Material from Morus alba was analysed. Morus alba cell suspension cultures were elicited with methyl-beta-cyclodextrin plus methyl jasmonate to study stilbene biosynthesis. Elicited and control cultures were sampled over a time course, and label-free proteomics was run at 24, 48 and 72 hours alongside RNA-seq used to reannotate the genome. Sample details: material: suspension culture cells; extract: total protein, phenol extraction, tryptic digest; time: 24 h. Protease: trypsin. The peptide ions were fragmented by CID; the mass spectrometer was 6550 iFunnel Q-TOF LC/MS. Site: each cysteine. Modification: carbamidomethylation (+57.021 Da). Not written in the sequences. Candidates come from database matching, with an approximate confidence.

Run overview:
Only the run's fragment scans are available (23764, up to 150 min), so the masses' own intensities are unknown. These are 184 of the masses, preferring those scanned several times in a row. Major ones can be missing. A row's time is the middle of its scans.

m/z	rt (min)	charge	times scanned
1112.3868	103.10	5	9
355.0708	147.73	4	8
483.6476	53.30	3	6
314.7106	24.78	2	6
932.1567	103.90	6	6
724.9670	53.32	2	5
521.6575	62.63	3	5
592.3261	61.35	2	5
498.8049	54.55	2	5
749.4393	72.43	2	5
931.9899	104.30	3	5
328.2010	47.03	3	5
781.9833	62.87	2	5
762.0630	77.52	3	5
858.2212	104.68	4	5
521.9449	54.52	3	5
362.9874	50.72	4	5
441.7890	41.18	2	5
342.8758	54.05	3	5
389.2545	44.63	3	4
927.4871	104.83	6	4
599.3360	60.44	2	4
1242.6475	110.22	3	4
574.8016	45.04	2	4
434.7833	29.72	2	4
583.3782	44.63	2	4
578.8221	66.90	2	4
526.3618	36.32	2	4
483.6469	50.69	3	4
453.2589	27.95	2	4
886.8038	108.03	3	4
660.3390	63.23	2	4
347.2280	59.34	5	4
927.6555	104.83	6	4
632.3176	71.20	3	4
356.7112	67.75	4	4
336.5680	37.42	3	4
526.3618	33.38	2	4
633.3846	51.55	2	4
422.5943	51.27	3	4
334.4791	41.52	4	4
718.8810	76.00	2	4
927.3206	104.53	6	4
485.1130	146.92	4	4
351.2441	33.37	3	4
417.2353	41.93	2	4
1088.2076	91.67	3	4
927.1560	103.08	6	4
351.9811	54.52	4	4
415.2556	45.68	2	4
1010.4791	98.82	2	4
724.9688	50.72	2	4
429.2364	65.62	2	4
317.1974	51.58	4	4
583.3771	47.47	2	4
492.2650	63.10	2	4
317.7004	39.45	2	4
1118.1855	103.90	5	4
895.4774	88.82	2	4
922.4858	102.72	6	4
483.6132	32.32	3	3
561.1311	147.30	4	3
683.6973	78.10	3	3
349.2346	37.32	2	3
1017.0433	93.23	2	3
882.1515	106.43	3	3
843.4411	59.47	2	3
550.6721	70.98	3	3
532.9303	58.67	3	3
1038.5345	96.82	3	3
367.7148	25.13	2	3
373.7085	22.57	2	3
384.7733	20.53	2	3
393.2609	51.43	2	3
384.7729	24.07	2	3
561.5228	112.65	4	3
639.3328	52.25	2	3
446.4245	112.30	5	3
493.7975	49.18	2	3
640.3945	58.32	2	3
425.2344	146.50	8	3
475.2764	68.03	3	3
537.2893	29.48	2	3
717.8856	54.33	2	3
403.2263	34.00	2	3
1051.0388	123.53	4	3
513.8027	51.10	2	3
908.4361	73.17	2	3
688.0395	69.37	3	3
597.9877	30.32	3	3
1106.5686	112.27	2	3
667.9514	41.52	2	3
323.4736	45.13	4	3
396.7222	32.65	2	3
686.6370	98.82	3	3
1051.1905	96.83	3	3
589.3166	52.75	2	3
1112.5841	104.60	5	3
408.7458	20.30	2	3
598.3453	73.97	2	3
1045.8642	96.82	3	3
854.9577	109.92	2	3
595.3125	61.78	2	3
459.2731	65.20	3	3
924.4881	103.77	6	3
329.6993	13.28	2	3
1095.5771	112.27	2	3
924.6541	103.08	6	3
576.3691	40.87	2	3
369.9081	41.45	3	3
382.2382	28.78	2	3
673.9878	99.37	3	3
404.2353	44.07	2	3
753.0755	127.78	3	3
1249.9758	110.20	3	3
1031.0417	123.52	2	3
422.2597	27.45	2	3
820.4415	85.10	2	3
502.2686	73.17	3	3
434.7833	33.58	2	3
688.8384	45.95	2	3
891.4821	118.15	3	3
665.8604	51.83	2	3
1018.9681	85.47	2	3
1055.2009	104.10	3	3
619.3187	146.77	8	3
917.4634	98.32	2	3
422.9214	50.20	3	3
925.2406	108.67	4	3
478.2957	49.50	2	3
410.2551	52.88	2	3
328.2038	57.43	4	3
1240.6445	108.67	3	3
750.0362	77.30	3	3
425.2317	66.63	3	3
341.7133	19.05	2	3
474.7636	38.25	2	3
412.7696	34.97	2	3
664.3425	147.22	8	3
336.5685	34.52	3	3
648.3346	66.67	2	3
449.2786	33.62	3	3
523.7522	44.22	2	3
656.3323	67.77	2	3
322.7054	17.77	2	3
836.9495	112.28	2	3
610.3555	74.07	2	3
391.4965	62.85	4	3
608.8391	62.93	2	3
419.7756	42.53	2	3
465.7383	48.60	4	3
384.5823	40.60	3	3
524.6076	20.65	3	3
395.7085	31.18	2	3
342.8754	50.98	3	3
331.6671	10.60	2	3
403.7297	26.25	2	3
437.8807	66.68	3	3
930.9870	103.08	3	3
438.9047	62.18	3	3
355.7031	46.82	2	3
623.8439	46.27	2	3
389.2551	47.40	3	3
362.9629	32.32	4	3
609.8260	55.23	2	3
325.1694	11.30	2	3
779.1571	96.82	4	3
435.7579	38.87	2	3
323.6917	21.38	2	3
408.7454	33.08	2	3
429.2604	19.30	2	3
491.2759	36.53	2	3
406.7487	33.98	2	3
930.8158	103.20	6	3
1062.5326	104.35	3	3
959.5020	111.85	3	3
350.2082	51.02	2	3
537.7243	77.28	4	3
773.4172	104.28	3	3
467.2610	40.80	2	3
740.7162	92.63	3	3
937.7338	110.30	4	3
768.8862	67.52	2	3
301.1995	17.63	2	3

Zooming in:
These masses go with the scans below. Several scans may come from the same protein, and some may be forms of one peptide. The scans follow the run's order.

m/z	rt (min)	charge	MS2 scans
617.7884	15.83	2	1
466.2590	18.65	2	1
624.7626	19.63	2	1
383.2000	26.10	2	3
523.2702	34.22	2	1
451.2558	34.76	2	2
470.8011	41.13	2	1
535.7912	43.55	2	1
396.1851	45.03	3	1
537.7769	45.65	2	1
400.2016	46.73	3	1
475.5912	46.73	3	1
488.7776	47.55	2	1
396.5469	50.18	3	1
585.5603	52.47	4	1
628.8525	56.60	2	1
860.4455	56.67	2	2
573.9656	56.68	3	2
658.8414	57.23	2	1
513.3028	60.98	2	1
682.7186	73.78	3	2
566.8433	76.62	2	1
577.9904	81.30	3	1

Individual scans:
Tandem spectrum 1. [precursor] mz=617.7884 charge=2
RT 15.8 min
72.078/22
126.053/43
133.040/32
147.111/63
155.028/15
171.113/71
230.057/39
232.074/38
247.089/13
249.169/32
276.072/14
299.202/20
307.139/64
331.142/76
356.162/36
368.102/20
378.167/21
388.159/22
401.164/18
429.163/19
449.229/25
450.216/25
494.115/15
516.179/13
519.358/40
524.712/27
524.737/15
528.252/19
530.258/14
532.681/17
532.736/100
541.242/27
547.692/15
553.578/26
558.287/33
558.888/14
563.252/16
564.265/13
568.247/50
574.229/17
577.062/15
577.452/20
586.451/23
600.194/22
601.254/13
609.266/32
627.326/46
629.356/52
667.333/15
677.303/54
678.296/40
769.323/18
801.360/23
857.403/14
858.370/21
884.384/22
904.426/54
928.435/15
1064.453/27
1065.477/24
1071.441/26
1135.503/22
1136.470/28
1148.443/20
Explained peaks: y(1) +K at 147.11; y(2) +C at 307.14; y(5) +NAA at 563.25; y(6) +N at 677.30; y(8) +NL at 904.43; y(9) +C at 1064.45; y(9)++ at 532.74; y(10) +A at 1135.50; y(10)++ at 568.25; b(2) +VA at 171.11; b(3) +C at 331.14; b(8) at 857.40; b(9) +A at 928.44; b(5)-NH3 at 541.24; b(7)-NH3 at 769.32; b(10)-NH3 at 1071.44; parent-NH3++ at 609.27; internal-AC at 232.07; imm V at 72.08
Peptide: VACNLNNAACK - 0.99

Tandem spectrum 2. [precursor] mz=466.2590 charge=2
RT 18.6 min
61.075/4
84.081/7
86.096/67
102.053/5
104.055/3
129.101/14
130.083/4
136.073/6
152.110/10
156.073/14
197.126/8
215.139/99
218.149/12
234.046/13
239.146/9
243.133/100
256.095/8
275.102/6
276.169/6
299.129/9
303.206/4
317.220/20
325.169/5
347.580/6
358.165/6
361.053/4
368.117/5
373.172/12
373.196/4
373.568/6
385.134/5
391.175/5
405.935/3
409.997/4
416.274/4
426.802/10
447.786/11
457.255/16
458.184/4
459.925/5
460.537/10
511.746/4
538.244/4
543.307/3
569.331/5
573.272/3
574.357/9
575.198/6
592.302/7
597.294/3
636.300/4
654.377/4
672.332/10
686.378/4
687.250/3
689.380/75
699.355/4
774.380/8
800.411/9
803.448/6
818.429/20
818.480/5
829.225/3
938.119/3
Explained peaks: y(2) +AK at 218.15; y(3) +V at 317.22; y(6) +GTV at 574.36; y(7) +D at 689.38; y(8) +E at 818.43; b(2) +LE at 243.13; b(3) +D at 358.17; y(1)-H2O at 129.10; y(8)-H2O at 800.41; b(6)-H2O at 597.29; a(2) at 215.14; parent-H2O++ at 457.26; internal-DGTV at 373.17; imm K-NH3 at 84.08; imm L/I at 86.10
Peptide: LEDGTVVAK - 0.98

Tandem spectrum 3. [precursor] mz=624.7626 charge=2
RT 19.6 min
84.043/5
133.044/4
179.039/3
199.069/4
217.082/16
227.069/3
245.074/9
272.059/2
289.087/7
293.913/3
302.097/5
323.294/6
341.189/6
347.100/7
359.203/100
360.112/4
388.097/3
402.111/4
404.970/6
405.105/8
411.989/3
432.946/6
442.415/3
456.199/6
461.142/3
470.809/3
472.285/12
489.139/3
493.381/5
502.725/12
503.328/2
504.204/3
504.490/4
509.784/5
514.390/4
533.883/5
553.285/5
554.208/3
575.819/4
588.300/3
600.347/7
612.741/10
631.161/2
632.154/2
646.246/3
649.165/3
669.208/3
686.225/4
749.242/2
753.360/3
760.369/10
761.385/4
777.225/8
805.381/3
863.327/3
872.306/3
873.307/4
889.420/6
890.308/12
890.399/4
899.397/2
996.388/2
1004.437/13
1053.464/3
Explained peaks: y(3) +PSR at 359.20; y(4) +L at 472.29; y(5) +Q at 600.35; y(6) +C at 760.37; y(7) +E at 889.42; y(8) +D at 1004.44; y(8)++ at 502.73; b(2) +DE at 245.07; b(4) +DE at 489.14; b(5) +C at 649.17; b(6) +Q at 777.23; b(7) +L at 890.31; y(3)-H2O at 341.19; b(2)-H2O at 227.07; b(5)-H2O at 631.16; b(7)-H2O at 872.31; b(7)-NH3 at 873.31; a(2) at 217.08; internal-DEC at 405.11; imm E-H2O at 84.04
Peptide: DEDECQLPSR - 0.99

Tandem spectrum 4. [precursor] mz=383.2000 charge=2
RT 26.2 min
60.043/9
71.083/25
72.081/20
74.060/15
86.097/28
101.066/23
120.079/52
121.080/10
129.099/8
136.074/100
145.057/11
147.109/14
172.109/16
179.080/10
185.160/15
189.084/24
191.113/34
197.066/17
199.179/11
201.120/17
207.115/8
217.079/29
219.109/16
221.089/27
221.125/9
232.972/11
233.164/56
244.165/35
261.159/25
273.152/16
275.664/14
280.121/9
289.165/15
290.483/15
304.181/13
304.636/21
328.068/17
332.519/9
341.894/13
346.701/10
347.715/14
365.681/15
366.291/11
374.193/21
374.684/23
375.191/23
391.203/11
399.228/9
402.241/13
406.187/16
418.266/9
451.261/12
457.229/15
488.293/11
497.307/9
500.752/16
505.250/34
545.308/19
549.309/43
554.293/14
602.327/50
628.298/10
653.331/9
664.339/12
Explained peaks: y(2) +PK at 244.17; y(4) +IM at 488.29; y(5) +G at 545.31; y(6) +G at 602.33; b(2) +YG at 221.09; b(4) +GI at 391.20; parent-H2O++ at 374.19; parent-NH3++ at 374.68; imm L/I at 86.10; imm Y at 136.07
Peptide: YGGIMPK - 0.90

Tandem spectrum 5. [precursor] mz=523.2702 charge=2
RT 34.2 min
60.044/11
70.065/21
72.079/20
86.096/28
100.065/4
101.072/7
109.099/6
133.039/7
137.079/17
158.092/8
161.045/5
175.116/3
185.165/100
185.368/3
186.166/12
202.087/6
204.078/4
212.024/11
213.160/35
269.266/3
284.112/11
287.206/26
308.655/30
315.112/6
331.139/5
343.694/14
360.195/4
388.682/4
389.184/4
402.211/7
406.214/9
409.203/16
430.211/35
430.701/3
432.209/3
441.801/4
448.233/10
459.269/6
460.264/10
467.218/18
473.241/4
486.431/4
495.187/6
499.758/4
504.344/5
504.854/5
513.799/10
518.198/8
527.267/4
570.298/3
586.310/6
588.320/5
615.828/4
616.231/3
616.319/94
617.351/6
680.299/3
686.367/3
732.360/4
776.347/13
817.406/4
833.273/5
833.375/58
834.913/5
Explained peaks: y(1) +R at 175.12; y(3) +CL at 448.23; y(5) +PA at 616.32; y(6) +C at 776.35; y(6)++ at 388.68; y(7) +G at 833.38; b(2) +LV at 213.16; b(4) +GC at 430.21; b(5) +P at 527.27; y(1)-NH3 at 158.09; a(2) at 185.17; internal-GCP at 315.11; imm P at 70.07; imm V at 72.08; imm L/I at 86.10
Peptide: LVGCPACLR - 0.98

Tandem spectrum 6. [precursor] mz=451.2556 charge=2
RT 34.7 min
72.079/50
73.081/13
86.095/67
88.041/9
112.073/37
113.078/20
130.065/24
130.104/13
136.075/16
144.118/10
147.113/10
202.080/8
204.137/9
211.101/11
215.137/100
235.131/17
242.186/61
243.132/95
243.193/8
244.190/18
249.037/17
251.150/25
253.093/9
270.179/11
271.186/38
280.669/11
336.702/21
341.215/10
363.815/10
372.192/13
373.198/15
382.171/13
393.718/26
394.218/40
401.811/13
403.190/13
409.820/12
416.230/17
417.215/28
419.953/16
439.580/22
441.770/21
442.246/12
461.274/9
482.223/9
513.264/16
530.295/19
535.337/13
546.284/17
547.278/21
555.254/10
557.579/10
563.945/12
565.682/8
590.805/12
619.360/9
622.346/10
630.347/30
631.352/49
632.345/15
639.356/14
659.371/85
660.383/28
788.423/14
Explained peaks: y(1) +K at 147.11; y(5) at 546.28; y(6) +I at 659.37; y(7) +E at 788.42; b(2) +LE at 243.13; y(2)-H2O at 242.19; a(2) at 215.14; parent-H2O++ at 442.25; imm L/I at 86.10
Peptide: LEIDGNIK - 0.90

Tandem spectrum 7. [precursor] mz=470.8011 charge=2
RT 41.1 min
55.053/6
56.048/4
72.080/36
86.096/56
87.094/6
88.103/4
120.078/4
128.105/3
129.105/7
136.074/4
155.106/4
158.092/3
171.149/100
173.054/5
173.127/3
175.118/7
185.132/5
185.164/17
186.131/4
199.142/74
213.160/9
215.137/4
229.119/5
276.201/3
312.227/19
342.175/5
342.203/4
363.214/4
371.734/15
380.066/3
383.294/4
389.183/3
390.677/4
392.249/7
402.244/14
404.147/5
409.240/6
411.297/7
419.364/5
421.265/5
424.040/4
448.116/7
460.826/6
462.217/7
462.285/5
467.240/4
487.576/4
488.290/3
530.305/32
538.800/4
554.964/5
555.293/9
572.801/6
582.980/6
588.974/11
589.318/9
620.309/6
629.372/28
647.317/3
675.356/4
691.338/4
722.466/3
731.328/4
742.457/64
Explained peaks: y(1) +R at 175.12; y(3) +NI at 402.24; y(4) +Q at 530.31; y(5) +V at 629.37; y(6) +L at 742.46; y(6)++ at 371.73; y(7)++ +V at 421.27; b(2) +VV at 199.14; b(3) +L at 312.23; b(4) +V at 411.30; y(1)-NH3 at 158.09; y(6)-NH3++ at 363.21; a(2) at 171.15; parent-NH3++ at 462.29; internal-VL-CO at 185.16; internal-VL at 213.16; internal-VQN at 342.18; imm V at 72.08; imm L/I at 86.10
Peptide: VVLVQNIR - 0.99

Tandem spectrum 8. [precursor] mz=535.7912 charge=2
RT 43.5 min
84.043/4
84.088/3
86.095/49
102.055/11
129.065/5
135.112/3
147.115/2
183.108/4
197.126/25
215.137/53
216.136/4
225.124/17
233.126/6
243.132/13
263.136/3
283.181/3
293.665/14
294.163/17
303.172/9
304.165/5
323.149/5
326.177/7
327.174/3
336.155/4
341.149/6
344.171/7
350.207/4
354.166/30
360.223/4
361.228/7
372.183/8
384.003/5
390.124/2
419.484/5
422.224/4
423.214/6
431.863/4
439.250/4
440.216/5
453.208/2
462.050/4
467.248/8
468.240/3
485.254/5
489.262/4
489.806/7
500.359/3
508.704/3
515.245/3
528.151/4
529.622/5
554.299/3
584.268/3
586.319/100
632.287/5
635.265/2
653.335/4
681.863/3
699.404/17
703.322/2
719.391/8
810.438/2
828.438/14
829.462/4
Explained peaks: y(1) +K at 147.12; y(3) +NV at 360.22; y(4) +E at 489.26; y(5) +P at 586.32; y(5)++ at 293.67; y(6) +L at 699.40; y(6)++ at 350.21; y(7) +E at 828.44; b(2) +EI at 243.13; b(3) +E at 372.18; b(4) +L at 485.25; y(7)-H2O at 810.44; b(2)-H2O at 225.12; b(3)-H2O at 354.17; b(4)-H2O at 467.25; a(1) at 102.06; a(2) at 215.14; internal-PENV at 440.22; imm E-H2O at 84.04; imm L/I at 86.10
Peptide: EIELPENVK - 0.99

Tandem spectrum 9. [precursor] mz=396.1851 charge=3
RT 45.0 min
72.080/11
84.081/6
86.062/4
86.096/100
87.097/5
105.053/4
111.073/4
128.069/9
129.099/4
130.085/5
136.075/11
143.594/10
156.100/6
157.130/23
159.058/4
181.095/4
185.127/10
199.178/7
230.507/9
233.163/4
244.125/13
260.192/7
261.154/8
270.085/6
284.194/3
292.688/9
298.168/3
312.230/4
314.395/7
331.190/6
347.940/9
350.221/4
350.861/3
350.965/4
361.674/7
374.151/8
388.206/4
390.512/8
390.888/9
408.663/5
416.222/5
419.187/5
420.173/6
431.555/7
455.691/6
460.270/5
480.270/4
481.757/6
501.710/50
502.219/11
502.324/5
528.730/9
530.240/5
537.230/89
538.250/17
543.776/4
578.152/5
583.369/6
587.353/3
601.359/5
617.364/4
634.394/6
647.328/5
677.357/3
Explained peaks: -
Peptide: no reliable match

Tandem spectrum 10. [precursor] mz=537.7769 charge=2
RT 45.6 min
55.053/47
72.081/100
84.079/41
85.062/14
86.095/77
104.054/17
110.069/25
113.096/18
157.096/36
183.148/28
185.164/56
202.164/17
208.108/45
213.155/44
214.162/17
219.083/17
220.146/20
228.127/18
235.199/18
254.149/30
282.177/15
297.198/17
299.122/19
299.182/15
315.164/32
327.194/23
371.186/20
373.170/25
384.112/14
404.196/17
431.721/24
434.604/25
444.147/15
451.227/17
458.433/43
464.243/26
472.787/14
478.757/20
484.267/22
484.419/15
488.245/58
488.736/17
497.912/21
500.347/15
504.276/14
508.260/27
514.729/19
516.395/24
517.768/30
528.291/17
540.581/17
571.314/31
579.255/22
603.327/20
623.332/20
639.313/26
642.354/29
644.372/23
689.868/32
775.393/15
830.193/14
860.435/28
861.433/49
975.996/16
Explained peaks: -
Peptide: unknown

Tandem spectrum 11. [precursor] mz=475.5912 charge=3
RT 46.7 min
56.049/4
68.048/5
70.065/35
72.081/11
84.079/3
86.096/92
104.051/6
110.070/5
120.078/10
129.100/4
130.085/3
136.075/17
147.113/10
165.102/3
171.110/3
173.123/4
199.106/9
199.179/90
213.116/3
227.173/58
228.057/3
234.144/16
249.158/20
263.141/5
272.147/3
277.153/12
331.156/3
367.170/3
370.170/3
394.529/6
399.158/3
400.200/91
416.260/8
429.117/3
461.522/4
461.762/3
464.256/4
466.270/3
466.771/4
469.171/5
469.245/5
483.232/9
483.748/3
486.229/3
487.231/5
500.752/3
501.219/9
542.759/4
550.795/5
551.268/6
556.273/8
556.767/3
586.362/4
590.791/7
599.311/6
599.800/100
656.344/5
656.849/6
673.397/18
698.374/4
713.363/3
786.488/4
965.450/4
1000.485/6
Explained peaks: y(1) +K at 147.11; y(2) +S at 234.14; y(4) +HD at 486.23; y(5) +L at 599.31; y(6) +V at 698.37; y(9) +GNM at 1000.49; y(9)++ at 500.75; y(10)++ +T at 551.27; y(11)++ +P at 599.80; y(11)+++ at 400.20; y(12)++ +L at 656.34; b(2) +LL at 227.17; y(1)-NH3 at 130.09; y(3)-H2O at 331.16; y(10)-NH3++ at 542.76; y(11)-H2O++ at 590.79; a(2) at 199.18; internal-PT at 199.11; internal-PTGN at 370.17; imm P at 70.07; imm V at 72.08; imm K-NH3 at 84.08; imm L/I at 86.10; imm M at 104.05; imm H at 110.07; y(12)++ iso1 at 656.85
Peptide: LLPTGNMVLHDSK - 0.99

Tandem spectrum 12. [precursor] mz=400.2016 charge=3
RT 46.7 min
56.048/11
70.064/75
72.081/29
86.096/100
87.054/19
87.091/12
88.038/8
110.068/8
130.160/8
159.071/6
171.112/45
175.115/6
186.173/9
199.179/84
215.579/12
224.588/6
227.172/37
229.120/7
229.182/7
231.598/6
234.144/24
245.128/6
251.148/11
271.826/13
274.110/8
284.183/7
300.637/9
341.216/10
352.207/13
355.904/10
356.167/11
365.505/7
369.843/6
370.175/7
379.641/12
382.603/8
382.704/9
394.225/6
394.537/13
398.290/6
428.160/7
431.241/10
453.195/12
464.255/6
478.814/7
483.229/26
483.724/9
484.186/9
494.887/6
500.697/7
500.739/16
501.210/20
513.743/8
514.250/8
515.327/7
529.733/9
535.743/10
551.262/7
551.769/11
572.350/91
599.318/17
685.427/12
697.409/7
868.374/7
Relative to scan 11, this peptide measures about 226.17 Da lighter. Shared peaks include scan 11's y(2), y(5) and y(10)++.
Explained peaks: y(2) +SK at 234.14; y(5) +LHD at 599.32; y(9)++ at 500.74; y(10)++ +T at 551.26; b(4) at 370.18; b(5) +M at 501.21; b(9)++ at 483.23; b(5)-NH3 at 484.19; a(2) at 171.11; imm P at 70.06; imm V at 72.08; imm L/I at 86.10; imm N at 87.05; imm D at 88.04
Peptide: PTGNMVLHDSK - 0.95

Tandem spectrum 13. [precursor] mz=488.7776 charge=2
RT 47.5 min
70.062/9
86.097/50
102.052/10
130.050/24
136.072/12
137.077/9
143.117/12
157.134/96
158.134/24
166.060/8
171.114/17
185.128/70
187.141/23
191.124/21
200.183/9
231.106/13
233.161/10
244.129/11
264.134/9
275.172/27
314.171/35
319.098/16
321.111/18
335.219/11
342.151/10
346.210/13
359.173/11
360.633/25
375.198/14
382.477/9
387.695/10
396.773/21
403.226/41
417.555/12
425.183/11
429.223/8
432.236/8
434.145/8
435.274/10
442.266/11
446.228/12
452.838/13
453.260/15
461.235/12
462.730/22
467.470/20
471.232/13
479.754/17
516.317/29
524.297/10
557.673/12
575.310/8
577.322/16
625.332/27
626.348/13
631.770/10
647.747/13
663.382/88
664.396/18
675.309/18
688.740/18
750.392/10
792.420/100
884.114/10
Explained peaks: y(3) +GAK at 275.17; y(4) +A at 346.21; y(5) +G at 403.23; y(6) +I at 516.32; y(7) +F at 663.38; y(8) +E at 792.42; y(9)++ +L at 453.26; b(2) +AL at 185.13; b(3) +E at 314.17; b(4) +F at 461.24; a(2) at 157.13; internal-IG-CO at 143.12; internal-IG at 171.11; imm L/I at 86.10
Peptide: ALEFIGAGAK - 0.95

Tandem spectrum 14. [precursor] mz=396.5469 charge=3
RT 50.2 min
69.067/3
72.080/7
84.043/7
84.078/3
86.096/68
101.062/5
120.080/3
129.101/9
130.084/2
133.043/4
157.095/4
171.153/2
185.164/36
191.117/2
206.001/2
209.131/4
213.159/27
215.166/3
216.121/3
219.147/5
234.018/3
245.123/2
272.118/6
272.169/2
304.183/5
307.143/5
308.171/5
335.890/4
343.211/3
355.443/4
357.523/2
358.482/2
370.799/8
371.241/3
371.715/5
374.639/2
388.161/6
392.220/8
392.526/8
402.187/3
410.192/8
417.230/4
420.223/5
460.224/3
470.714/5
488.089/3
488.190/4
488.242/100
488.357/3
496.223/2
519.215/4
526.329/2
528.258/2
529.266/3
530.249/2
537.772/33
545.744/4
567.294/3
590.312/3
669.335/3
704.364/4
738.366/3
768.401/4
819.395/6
Explained peaks: y(2) +CK at 307.14; y(3) +L at 420.22; y(4) +F at 567.29; y(5) +H at 704.36; y(6)++ +D at 410.19; y(8)++ +GV at 488.24; y(9)++ +V at 537.77; b(2) +IV at 213.16; b(7) at 768.40; y(1)-H2O at 129.10; y(1)-NH3 at 130.08; y(9)-NH3++ at 529.27; a(2) at 185.16; internal-VG at 157.10; imm V at 72.08; imm L/I at 86.10; imm F at 120.08; imm C(cam) at 133.04
Peptide: IVGVDHFLCK - 0.99

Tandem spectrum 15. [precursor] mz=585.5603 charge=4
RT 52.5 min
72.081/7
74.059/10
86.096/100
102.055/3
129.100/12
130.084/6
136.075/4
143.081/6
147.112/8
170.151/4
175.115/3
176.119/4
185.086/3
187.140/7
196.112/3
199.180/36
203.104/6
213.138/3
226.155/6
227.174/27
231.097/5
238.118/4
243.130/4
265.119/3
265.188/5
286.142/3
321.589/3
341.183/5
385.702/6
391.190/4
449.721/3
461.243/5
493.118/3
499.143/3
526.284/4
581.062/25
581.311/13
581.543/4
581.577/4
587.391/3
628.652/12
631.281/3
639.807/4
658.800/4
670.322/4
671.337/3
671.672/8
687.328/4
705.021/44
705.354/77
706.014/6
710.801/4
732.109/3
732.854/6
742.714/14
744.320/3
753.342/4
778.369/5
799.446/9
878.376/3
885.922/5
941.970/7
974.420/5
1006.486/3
Explained peaks: y(1) +K at 147.11; y(1)++ at 74.06; y(7) at 799.45; y(16)++ at 941.97; y(17)++ +E at 1006.49; y(17)+++ at 671.34; y(18)+++ +T at 705.02; y(19)+++ +L at 742.71; b(2) +IL at 227.17; y(1)-H2O at 129.10; y(1)-NH3 at 130.08; a(2) at 199.18; parent-H2O++++ at 581.06; parent-NH3++++ at 581.31; internal-PK at 226.16; internal-TE at 231.10; imm V at 72.08; imm L/I at 86.10; imm E at 102.06; y(18)+++ iso1 at 705.35
Peptide: ILTEGEKWENPKDPDEVLVK - 0.90

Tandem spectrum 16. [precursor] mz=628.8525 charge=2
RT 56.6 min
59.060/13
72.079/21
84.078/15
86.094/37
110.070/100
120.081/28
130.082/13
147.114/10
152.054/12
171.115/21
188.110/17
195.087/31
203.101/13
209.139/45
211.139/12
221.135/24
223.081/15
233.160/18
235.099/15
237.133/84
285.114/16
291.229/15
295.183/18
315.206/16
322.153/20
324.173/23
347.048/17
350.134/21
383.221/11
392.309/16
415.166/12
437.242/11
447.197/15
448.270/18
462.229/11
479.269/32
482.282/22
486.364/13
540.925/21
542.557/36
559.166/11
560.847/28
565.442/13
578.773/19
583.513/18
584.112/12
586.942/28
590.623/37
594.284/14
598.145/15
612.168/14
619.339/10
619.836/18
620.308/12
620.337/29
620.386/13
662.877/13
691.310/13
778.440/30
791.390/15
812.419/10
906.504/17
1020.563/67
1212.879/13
Explained peaks: y(1) +K at 147.11; y(4) +QGF at 479.27; y(5) +D at 594.28; y(9) at 1020.56; b(2) +HV at 237.13; b(3) +S at 324.17; b(7) at 778.44; b(8) +Q at 906.50; y(4)-NH3 at 462.23; a(2) at 209.14; parent-NH3++ at 620.34; imm V at 72.08; imm L/I at 86.09; imm H at 110.07; imm F at 120.08
Peptide: HVSLLLDQGFK - 0.99

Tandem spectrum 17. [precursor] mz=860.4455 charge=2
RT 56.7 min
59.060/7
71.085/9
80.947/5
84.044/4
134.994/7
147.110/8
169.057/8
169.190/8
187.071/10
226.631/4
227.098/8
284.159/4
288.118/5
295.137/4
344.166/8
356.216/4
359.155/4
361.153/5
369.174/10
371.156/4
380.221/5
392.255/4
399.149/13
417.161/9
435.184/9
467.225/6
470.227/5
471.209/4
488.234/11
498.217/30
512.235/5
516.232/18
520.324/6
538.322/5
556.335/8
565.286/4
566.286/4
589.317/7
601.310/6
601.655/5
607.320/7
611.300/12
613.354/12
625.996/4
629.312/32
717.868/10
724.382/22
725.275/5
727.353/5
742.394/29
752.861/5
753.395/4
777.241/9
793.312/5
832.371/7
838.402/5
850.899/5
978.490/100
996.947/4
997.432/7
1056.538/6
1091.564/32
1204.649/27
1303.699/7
Explained peaks: y(1) +K at 147.11; y(9) at 978.49; y(10) +L at 1091.56; y(11) +L at 1204.65; b(2) +EG at 187.07; b(4) +ET at 417.16; b(5) +V at 516.23; b(6) +L at 629.31; b(7) +L at 742.39; b(4)-H2O at 399.15; b(5)-H2O at 498.22; b(6)-H2O at 611.30; b(7)-H2O at 724.38; a(3) at 288.12; a(5) at 488.23; imm E-H2O at 84.04
Peptide: EGETVLLPEYGGTQVK - 0.90

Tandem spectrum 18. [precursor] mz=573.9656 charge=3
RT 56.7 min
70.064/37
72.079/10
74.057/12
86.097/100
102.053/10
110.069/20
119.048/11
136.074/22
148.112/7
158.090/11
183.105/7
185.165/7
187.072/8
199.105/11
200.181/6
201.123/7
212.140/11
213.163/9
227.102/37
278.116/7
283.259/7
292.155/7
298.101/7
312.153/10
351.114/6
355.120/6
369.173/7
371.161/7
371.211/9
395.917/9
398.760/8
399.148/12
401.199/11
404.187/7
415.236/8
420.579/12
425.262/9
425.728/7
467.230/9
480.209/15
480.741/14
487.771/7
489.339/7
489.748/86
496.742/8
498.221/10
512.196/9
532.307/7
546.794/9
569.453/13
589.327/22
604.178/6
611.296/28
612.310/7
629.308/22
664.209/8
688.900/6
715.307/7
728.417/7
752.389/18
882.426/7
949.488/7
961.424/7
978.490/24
The same neutral mass as scan 17, at another charge and at about the same time. Shared peaks include scan 17's b(2), b(6) and y(9).
Explained peaks: y(5) at 532.31; y(6) +G at 589.33; y(7) +Y at 752.39; y(9) +PE at 978.49; y(9)++ at 489.75; b(2) +EG at 187.07; b(6) at 629.31; y(9)-H2O++ at 480.74; b(3)-H2O at 298.10; b(4)-H2O at 399.15; b(5)-H2O at 498.22; b(6)-H2O at 611.30; a(1) at 102.05; internal-TV at 201.12; internal-PE at 227.10; imm P at 70.06; imm V at 72.08; imm L/I at 86.10; imm Y at 136.07
Peptide: EGETVLLPEYGGTQVK - 0.90

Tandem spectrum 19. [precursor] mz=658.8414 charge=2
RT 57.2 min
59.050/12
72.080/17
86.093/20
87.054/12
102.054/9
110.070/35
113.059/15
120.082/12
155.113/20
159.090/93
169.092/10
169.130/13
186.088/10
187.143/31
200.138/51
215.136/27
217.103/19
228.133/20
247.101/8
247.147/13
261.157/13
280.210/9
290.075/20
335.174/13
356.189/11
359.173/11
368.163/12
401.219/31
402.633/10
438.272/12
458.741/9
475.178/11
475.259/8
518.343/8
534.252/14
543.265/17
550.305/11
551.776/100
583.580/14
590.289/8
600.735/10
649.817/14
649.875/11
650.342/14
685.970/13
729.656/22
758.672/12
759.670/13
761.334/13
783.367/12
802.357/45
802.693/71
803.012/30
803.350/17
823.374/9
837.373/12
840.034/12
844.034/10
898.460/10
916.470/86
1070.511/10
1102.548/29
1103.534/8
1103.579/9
Explained peaks: y(2) +NK at 261.16; y(5) +TGD at 534.25; y(9) at 916.47; y(9)++ at 458.74; y(10) +W at 1102.55; y(10)++ at 551.78; b(2) +TI at 215.14; b(3) +W at 401.22; y(9)-H2O at 898.46; y(10)-NH3++ at 543.27; a(2) at 187.14; parent-NH3++ at 650.34; imm L/I at 86.09; imm N at 87.05; imm W at 159.09
Peptide: TIWPATLTGDNK - 0.80

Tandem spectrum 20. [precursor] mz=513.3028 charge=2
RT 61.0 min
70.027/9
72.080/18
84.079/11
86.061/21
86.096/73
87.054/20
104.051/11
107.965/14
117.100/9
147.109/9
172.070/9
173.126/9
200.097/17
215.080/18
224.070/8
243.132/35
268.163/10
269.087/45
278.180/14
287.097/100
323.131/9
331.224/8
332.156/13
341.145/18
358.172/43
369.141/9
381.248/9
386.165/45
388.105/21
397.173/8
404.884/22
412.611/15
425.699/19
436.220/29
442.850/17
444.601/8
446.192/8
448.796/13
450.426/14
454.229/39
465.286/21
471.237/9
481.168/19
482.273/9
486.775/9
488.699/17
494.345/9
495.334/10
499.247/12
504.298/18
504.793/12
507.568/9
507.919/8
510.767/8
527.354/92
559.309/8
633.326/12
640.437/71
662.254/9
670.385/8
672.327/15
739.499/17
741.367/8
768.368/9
Explained peaks: -
Peptide: no reliable match

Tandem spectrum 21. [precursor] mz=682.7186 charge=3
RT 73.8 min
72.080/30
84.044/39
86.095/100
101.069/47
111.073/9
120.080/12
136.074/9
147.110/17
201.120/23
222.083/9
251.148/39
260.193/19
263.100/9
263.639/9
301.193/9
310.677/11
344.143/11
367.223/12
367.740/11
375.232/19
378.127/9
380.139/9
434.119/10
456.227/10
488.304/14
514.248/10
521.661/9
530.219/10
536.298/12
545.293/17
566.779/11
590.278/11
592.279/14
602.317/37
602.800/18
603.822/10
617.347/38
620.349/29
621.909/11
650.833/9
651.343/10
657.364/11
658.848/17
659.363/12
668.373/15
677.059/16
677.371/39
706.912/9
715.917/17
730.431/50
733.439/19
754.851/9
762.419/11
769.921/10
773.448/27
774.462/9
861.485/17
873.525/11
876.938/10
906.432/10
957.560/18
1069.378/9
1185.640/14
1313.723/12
Explained peaks: y(1) +K at 147.11; y(2) +L at 260.19; y(4) +LD at 488.30; y(5) +E at 617.35; y(6) +I at 730.43; y(8) +NI at 957.56; y(9)++ +N at 536.30; y(10) +N at 1185.64; y(11) +Q at 1313.72; y(11)++ at 657.36; b(2) +HI at 251.15; b(5) +LQQ at 620.35; b(5)++ at 310.68; b(6) +L at 733.44; b(6)++ at 367.22; b(7) +Q at 861.49; b(9)++ +NN at 545.29; b(10)++ +N at 602.32; b(11)++ +I at 658.85; imm E-H2O at 84.04; imm L/I at 86.10; imm Q at 101.07
Peptide: HILQQLQNNNIIELDLK - 0.99

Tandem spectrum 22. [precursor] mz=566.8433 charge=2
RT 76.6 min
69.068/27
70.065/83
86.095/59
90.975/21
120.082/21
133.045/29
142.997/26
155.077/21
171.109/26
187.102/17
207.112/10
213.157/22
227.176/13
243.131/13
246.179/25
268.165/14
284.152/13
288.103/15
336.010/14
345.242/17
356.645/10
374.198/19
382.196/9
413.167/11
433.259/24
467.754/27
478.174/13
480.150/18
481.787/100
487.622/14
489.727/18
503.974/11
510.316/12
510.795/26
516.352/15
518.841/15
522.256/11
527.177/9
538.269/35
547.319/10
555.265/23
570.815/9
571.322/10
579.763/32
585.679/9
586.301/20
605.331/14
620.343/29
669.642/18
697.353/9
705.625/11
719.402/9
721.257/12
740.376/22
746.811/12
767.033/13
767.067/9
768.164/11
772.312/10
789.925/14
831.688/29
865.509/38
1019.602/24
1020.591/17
Explained peaks: y(2) +VK at 246.18; y(3) +V at 345.24; y(7) at 865.51; y(7)++ at 433.26; y(8)++ +P at 481.79; y(9) +G at 1019.60; b(2) +IG at 171.11; b(3) +P at 268.17; internal-PLYFV at 620.34; internal-PLYFVV at 719.40; imm P at 70.07; imm L/I at 86.10; imm F at 120.08
Peptide: IGPPLYFVVK - 0.90

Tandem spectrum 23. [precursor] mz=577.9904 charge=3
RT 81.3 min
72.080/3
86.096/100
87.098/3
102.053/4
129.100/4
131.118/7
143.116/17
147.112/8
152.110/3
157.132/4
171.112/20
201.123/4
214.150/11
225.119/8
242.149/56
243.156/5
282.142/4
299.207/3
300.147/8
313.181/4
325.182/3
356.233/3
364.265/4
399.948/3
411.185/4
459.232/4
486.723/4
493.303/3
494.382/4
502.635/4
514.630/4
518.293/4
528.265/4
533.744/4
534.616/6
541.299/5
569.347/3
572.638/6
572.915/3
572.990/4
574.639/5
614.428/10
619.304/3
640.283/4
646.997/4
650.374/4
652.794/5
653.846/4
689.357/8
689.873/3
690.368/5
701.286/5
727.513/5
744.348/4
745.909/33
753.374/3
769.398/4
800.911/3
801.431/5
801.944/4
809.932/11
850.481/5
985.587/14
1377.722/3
Explained peaks: y(1) +K at 147.11; y(7) at 850.48; y(11)++ at 653.85; y(12) +A at 1377.72; y(12)++ at 689.36; y(13)++ +L at 745.91; y(14)++ +Q at 809.93; b(2) +IQ at 242.15; b(5) +LAD at 541.30; b(7) +LD at 769.40; y(1)-H2O at 129.10; y(4)-H2O++ at 243.16; y(14)-NH3++ at 801.43; b(2)-NH3 at 225.12; imm L/I at 86.10; imm L/I iso1 at 87.10
Peptide: IQLADLDLAEFDIKK - 0.99

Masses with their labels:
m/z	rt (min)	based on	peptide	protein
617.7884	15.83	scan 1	VACNLNNAACK	peptidylprolyl isomerase (W9RDP0)
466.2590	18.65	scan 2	LEDGTVVAK	peptidylprolyl isomerase (W9RDP0)
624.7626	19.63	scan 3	DEDECQLPSR	Epidermis-specific secreted glycoprotein EP1 (W9SNF9)
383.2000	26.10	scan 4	YGGIMPK	Negatively light-regulated protein (W9RND1)
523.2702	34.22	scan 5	LVGCPACLR	Niemann-Pick C1 protein (W9R4N5)
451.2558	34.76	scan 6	LEIDGNIK	Epidermis-specific secreted glycoprotein EP1 (W9SNF9)
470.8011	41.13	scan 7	VVLVQNIR	EF-hand domain-containing protein (W9S6W9)
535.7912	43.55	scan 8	EIELPENVK	SHSP domain-containing protein (W9RRW7)
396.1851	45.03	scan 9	unlabelled	-
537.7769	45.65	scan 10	unlabelled	-
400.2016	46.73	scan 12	PTGNMVLHDSK	Epidermis-specific secreted glycoprotein EP1 (W9SNF9)
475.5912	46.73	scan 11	LLPTGNMVLHDSK	Epidermis-specific secreted glycoprotein EP1 (W9SNF9)
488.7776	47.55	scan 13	ALEFIGAGAK	Niemann-Pick C1 protein (W9R4N5)
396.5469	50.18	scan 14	IVGVDHFLCK	Epidermis-specific secreted glycoprotein EP1 (W9SNF9)
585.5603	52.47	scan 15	ILTEGEKWENPKDPDEVLVK	peptidylprolyl isomerase (W9RDP0)
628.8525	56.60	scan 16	HVSLLLDQGFK	YbaK/aminoacyl-tRNA synthetase-associated domain-containing protein (W9QVS0)
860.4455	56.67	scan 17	EGETVLLPEYGGTQVK	Protein groES (W9QG08)
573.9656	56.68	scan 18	EGETVLLPEYGGTQVK	Protein groES (W9QG08)
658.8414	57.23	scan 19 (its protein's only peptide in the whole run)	TIWPATLTGDNK (uncertain)	Thaumatin-like protein (W9RGH5), if the peptide is right (rests on one peptide)
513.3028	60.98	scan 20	unlabelled	-
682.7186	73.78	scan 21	HILQQLQNNNIIELDLK	40S ribosomal protein S19-1 (W9QIN8)
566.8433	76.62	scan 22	IGPPLYFVVK	Niemann-Pick C1 protein (W9R4N5)
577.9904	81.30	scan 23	IQLADLDLAEFDIKK	peptidylprolyl isomerase (W9RDP0)

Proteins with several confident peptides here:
- Scans 1, 2, 15 and 23: 4 peptides of peptidylprolyl isomerase (L484_015821, W9RDP0, Morus notabilis). These scans cover residues 161-180, 185-193, 430-440 and 475-489 of its 547 residues.
- Scans 3, 6, 11, 12 and 14: 5 peptides of Epidermis-specific secreted glycoprotein EP1 (L484_018656, W9SNF9, Morus notabilis). These scans cover residues 144-156, 272-279, 306-315 and 361-370 of its 429 residues.
- Scans 5, 13 and 22: 3 peptides of Niemann-Pick C1 protein (L484_024852, W9R4N5, Morus notabilis). These scans cover residues 65-73, 137-146 and 845-854 of its 1455 residues.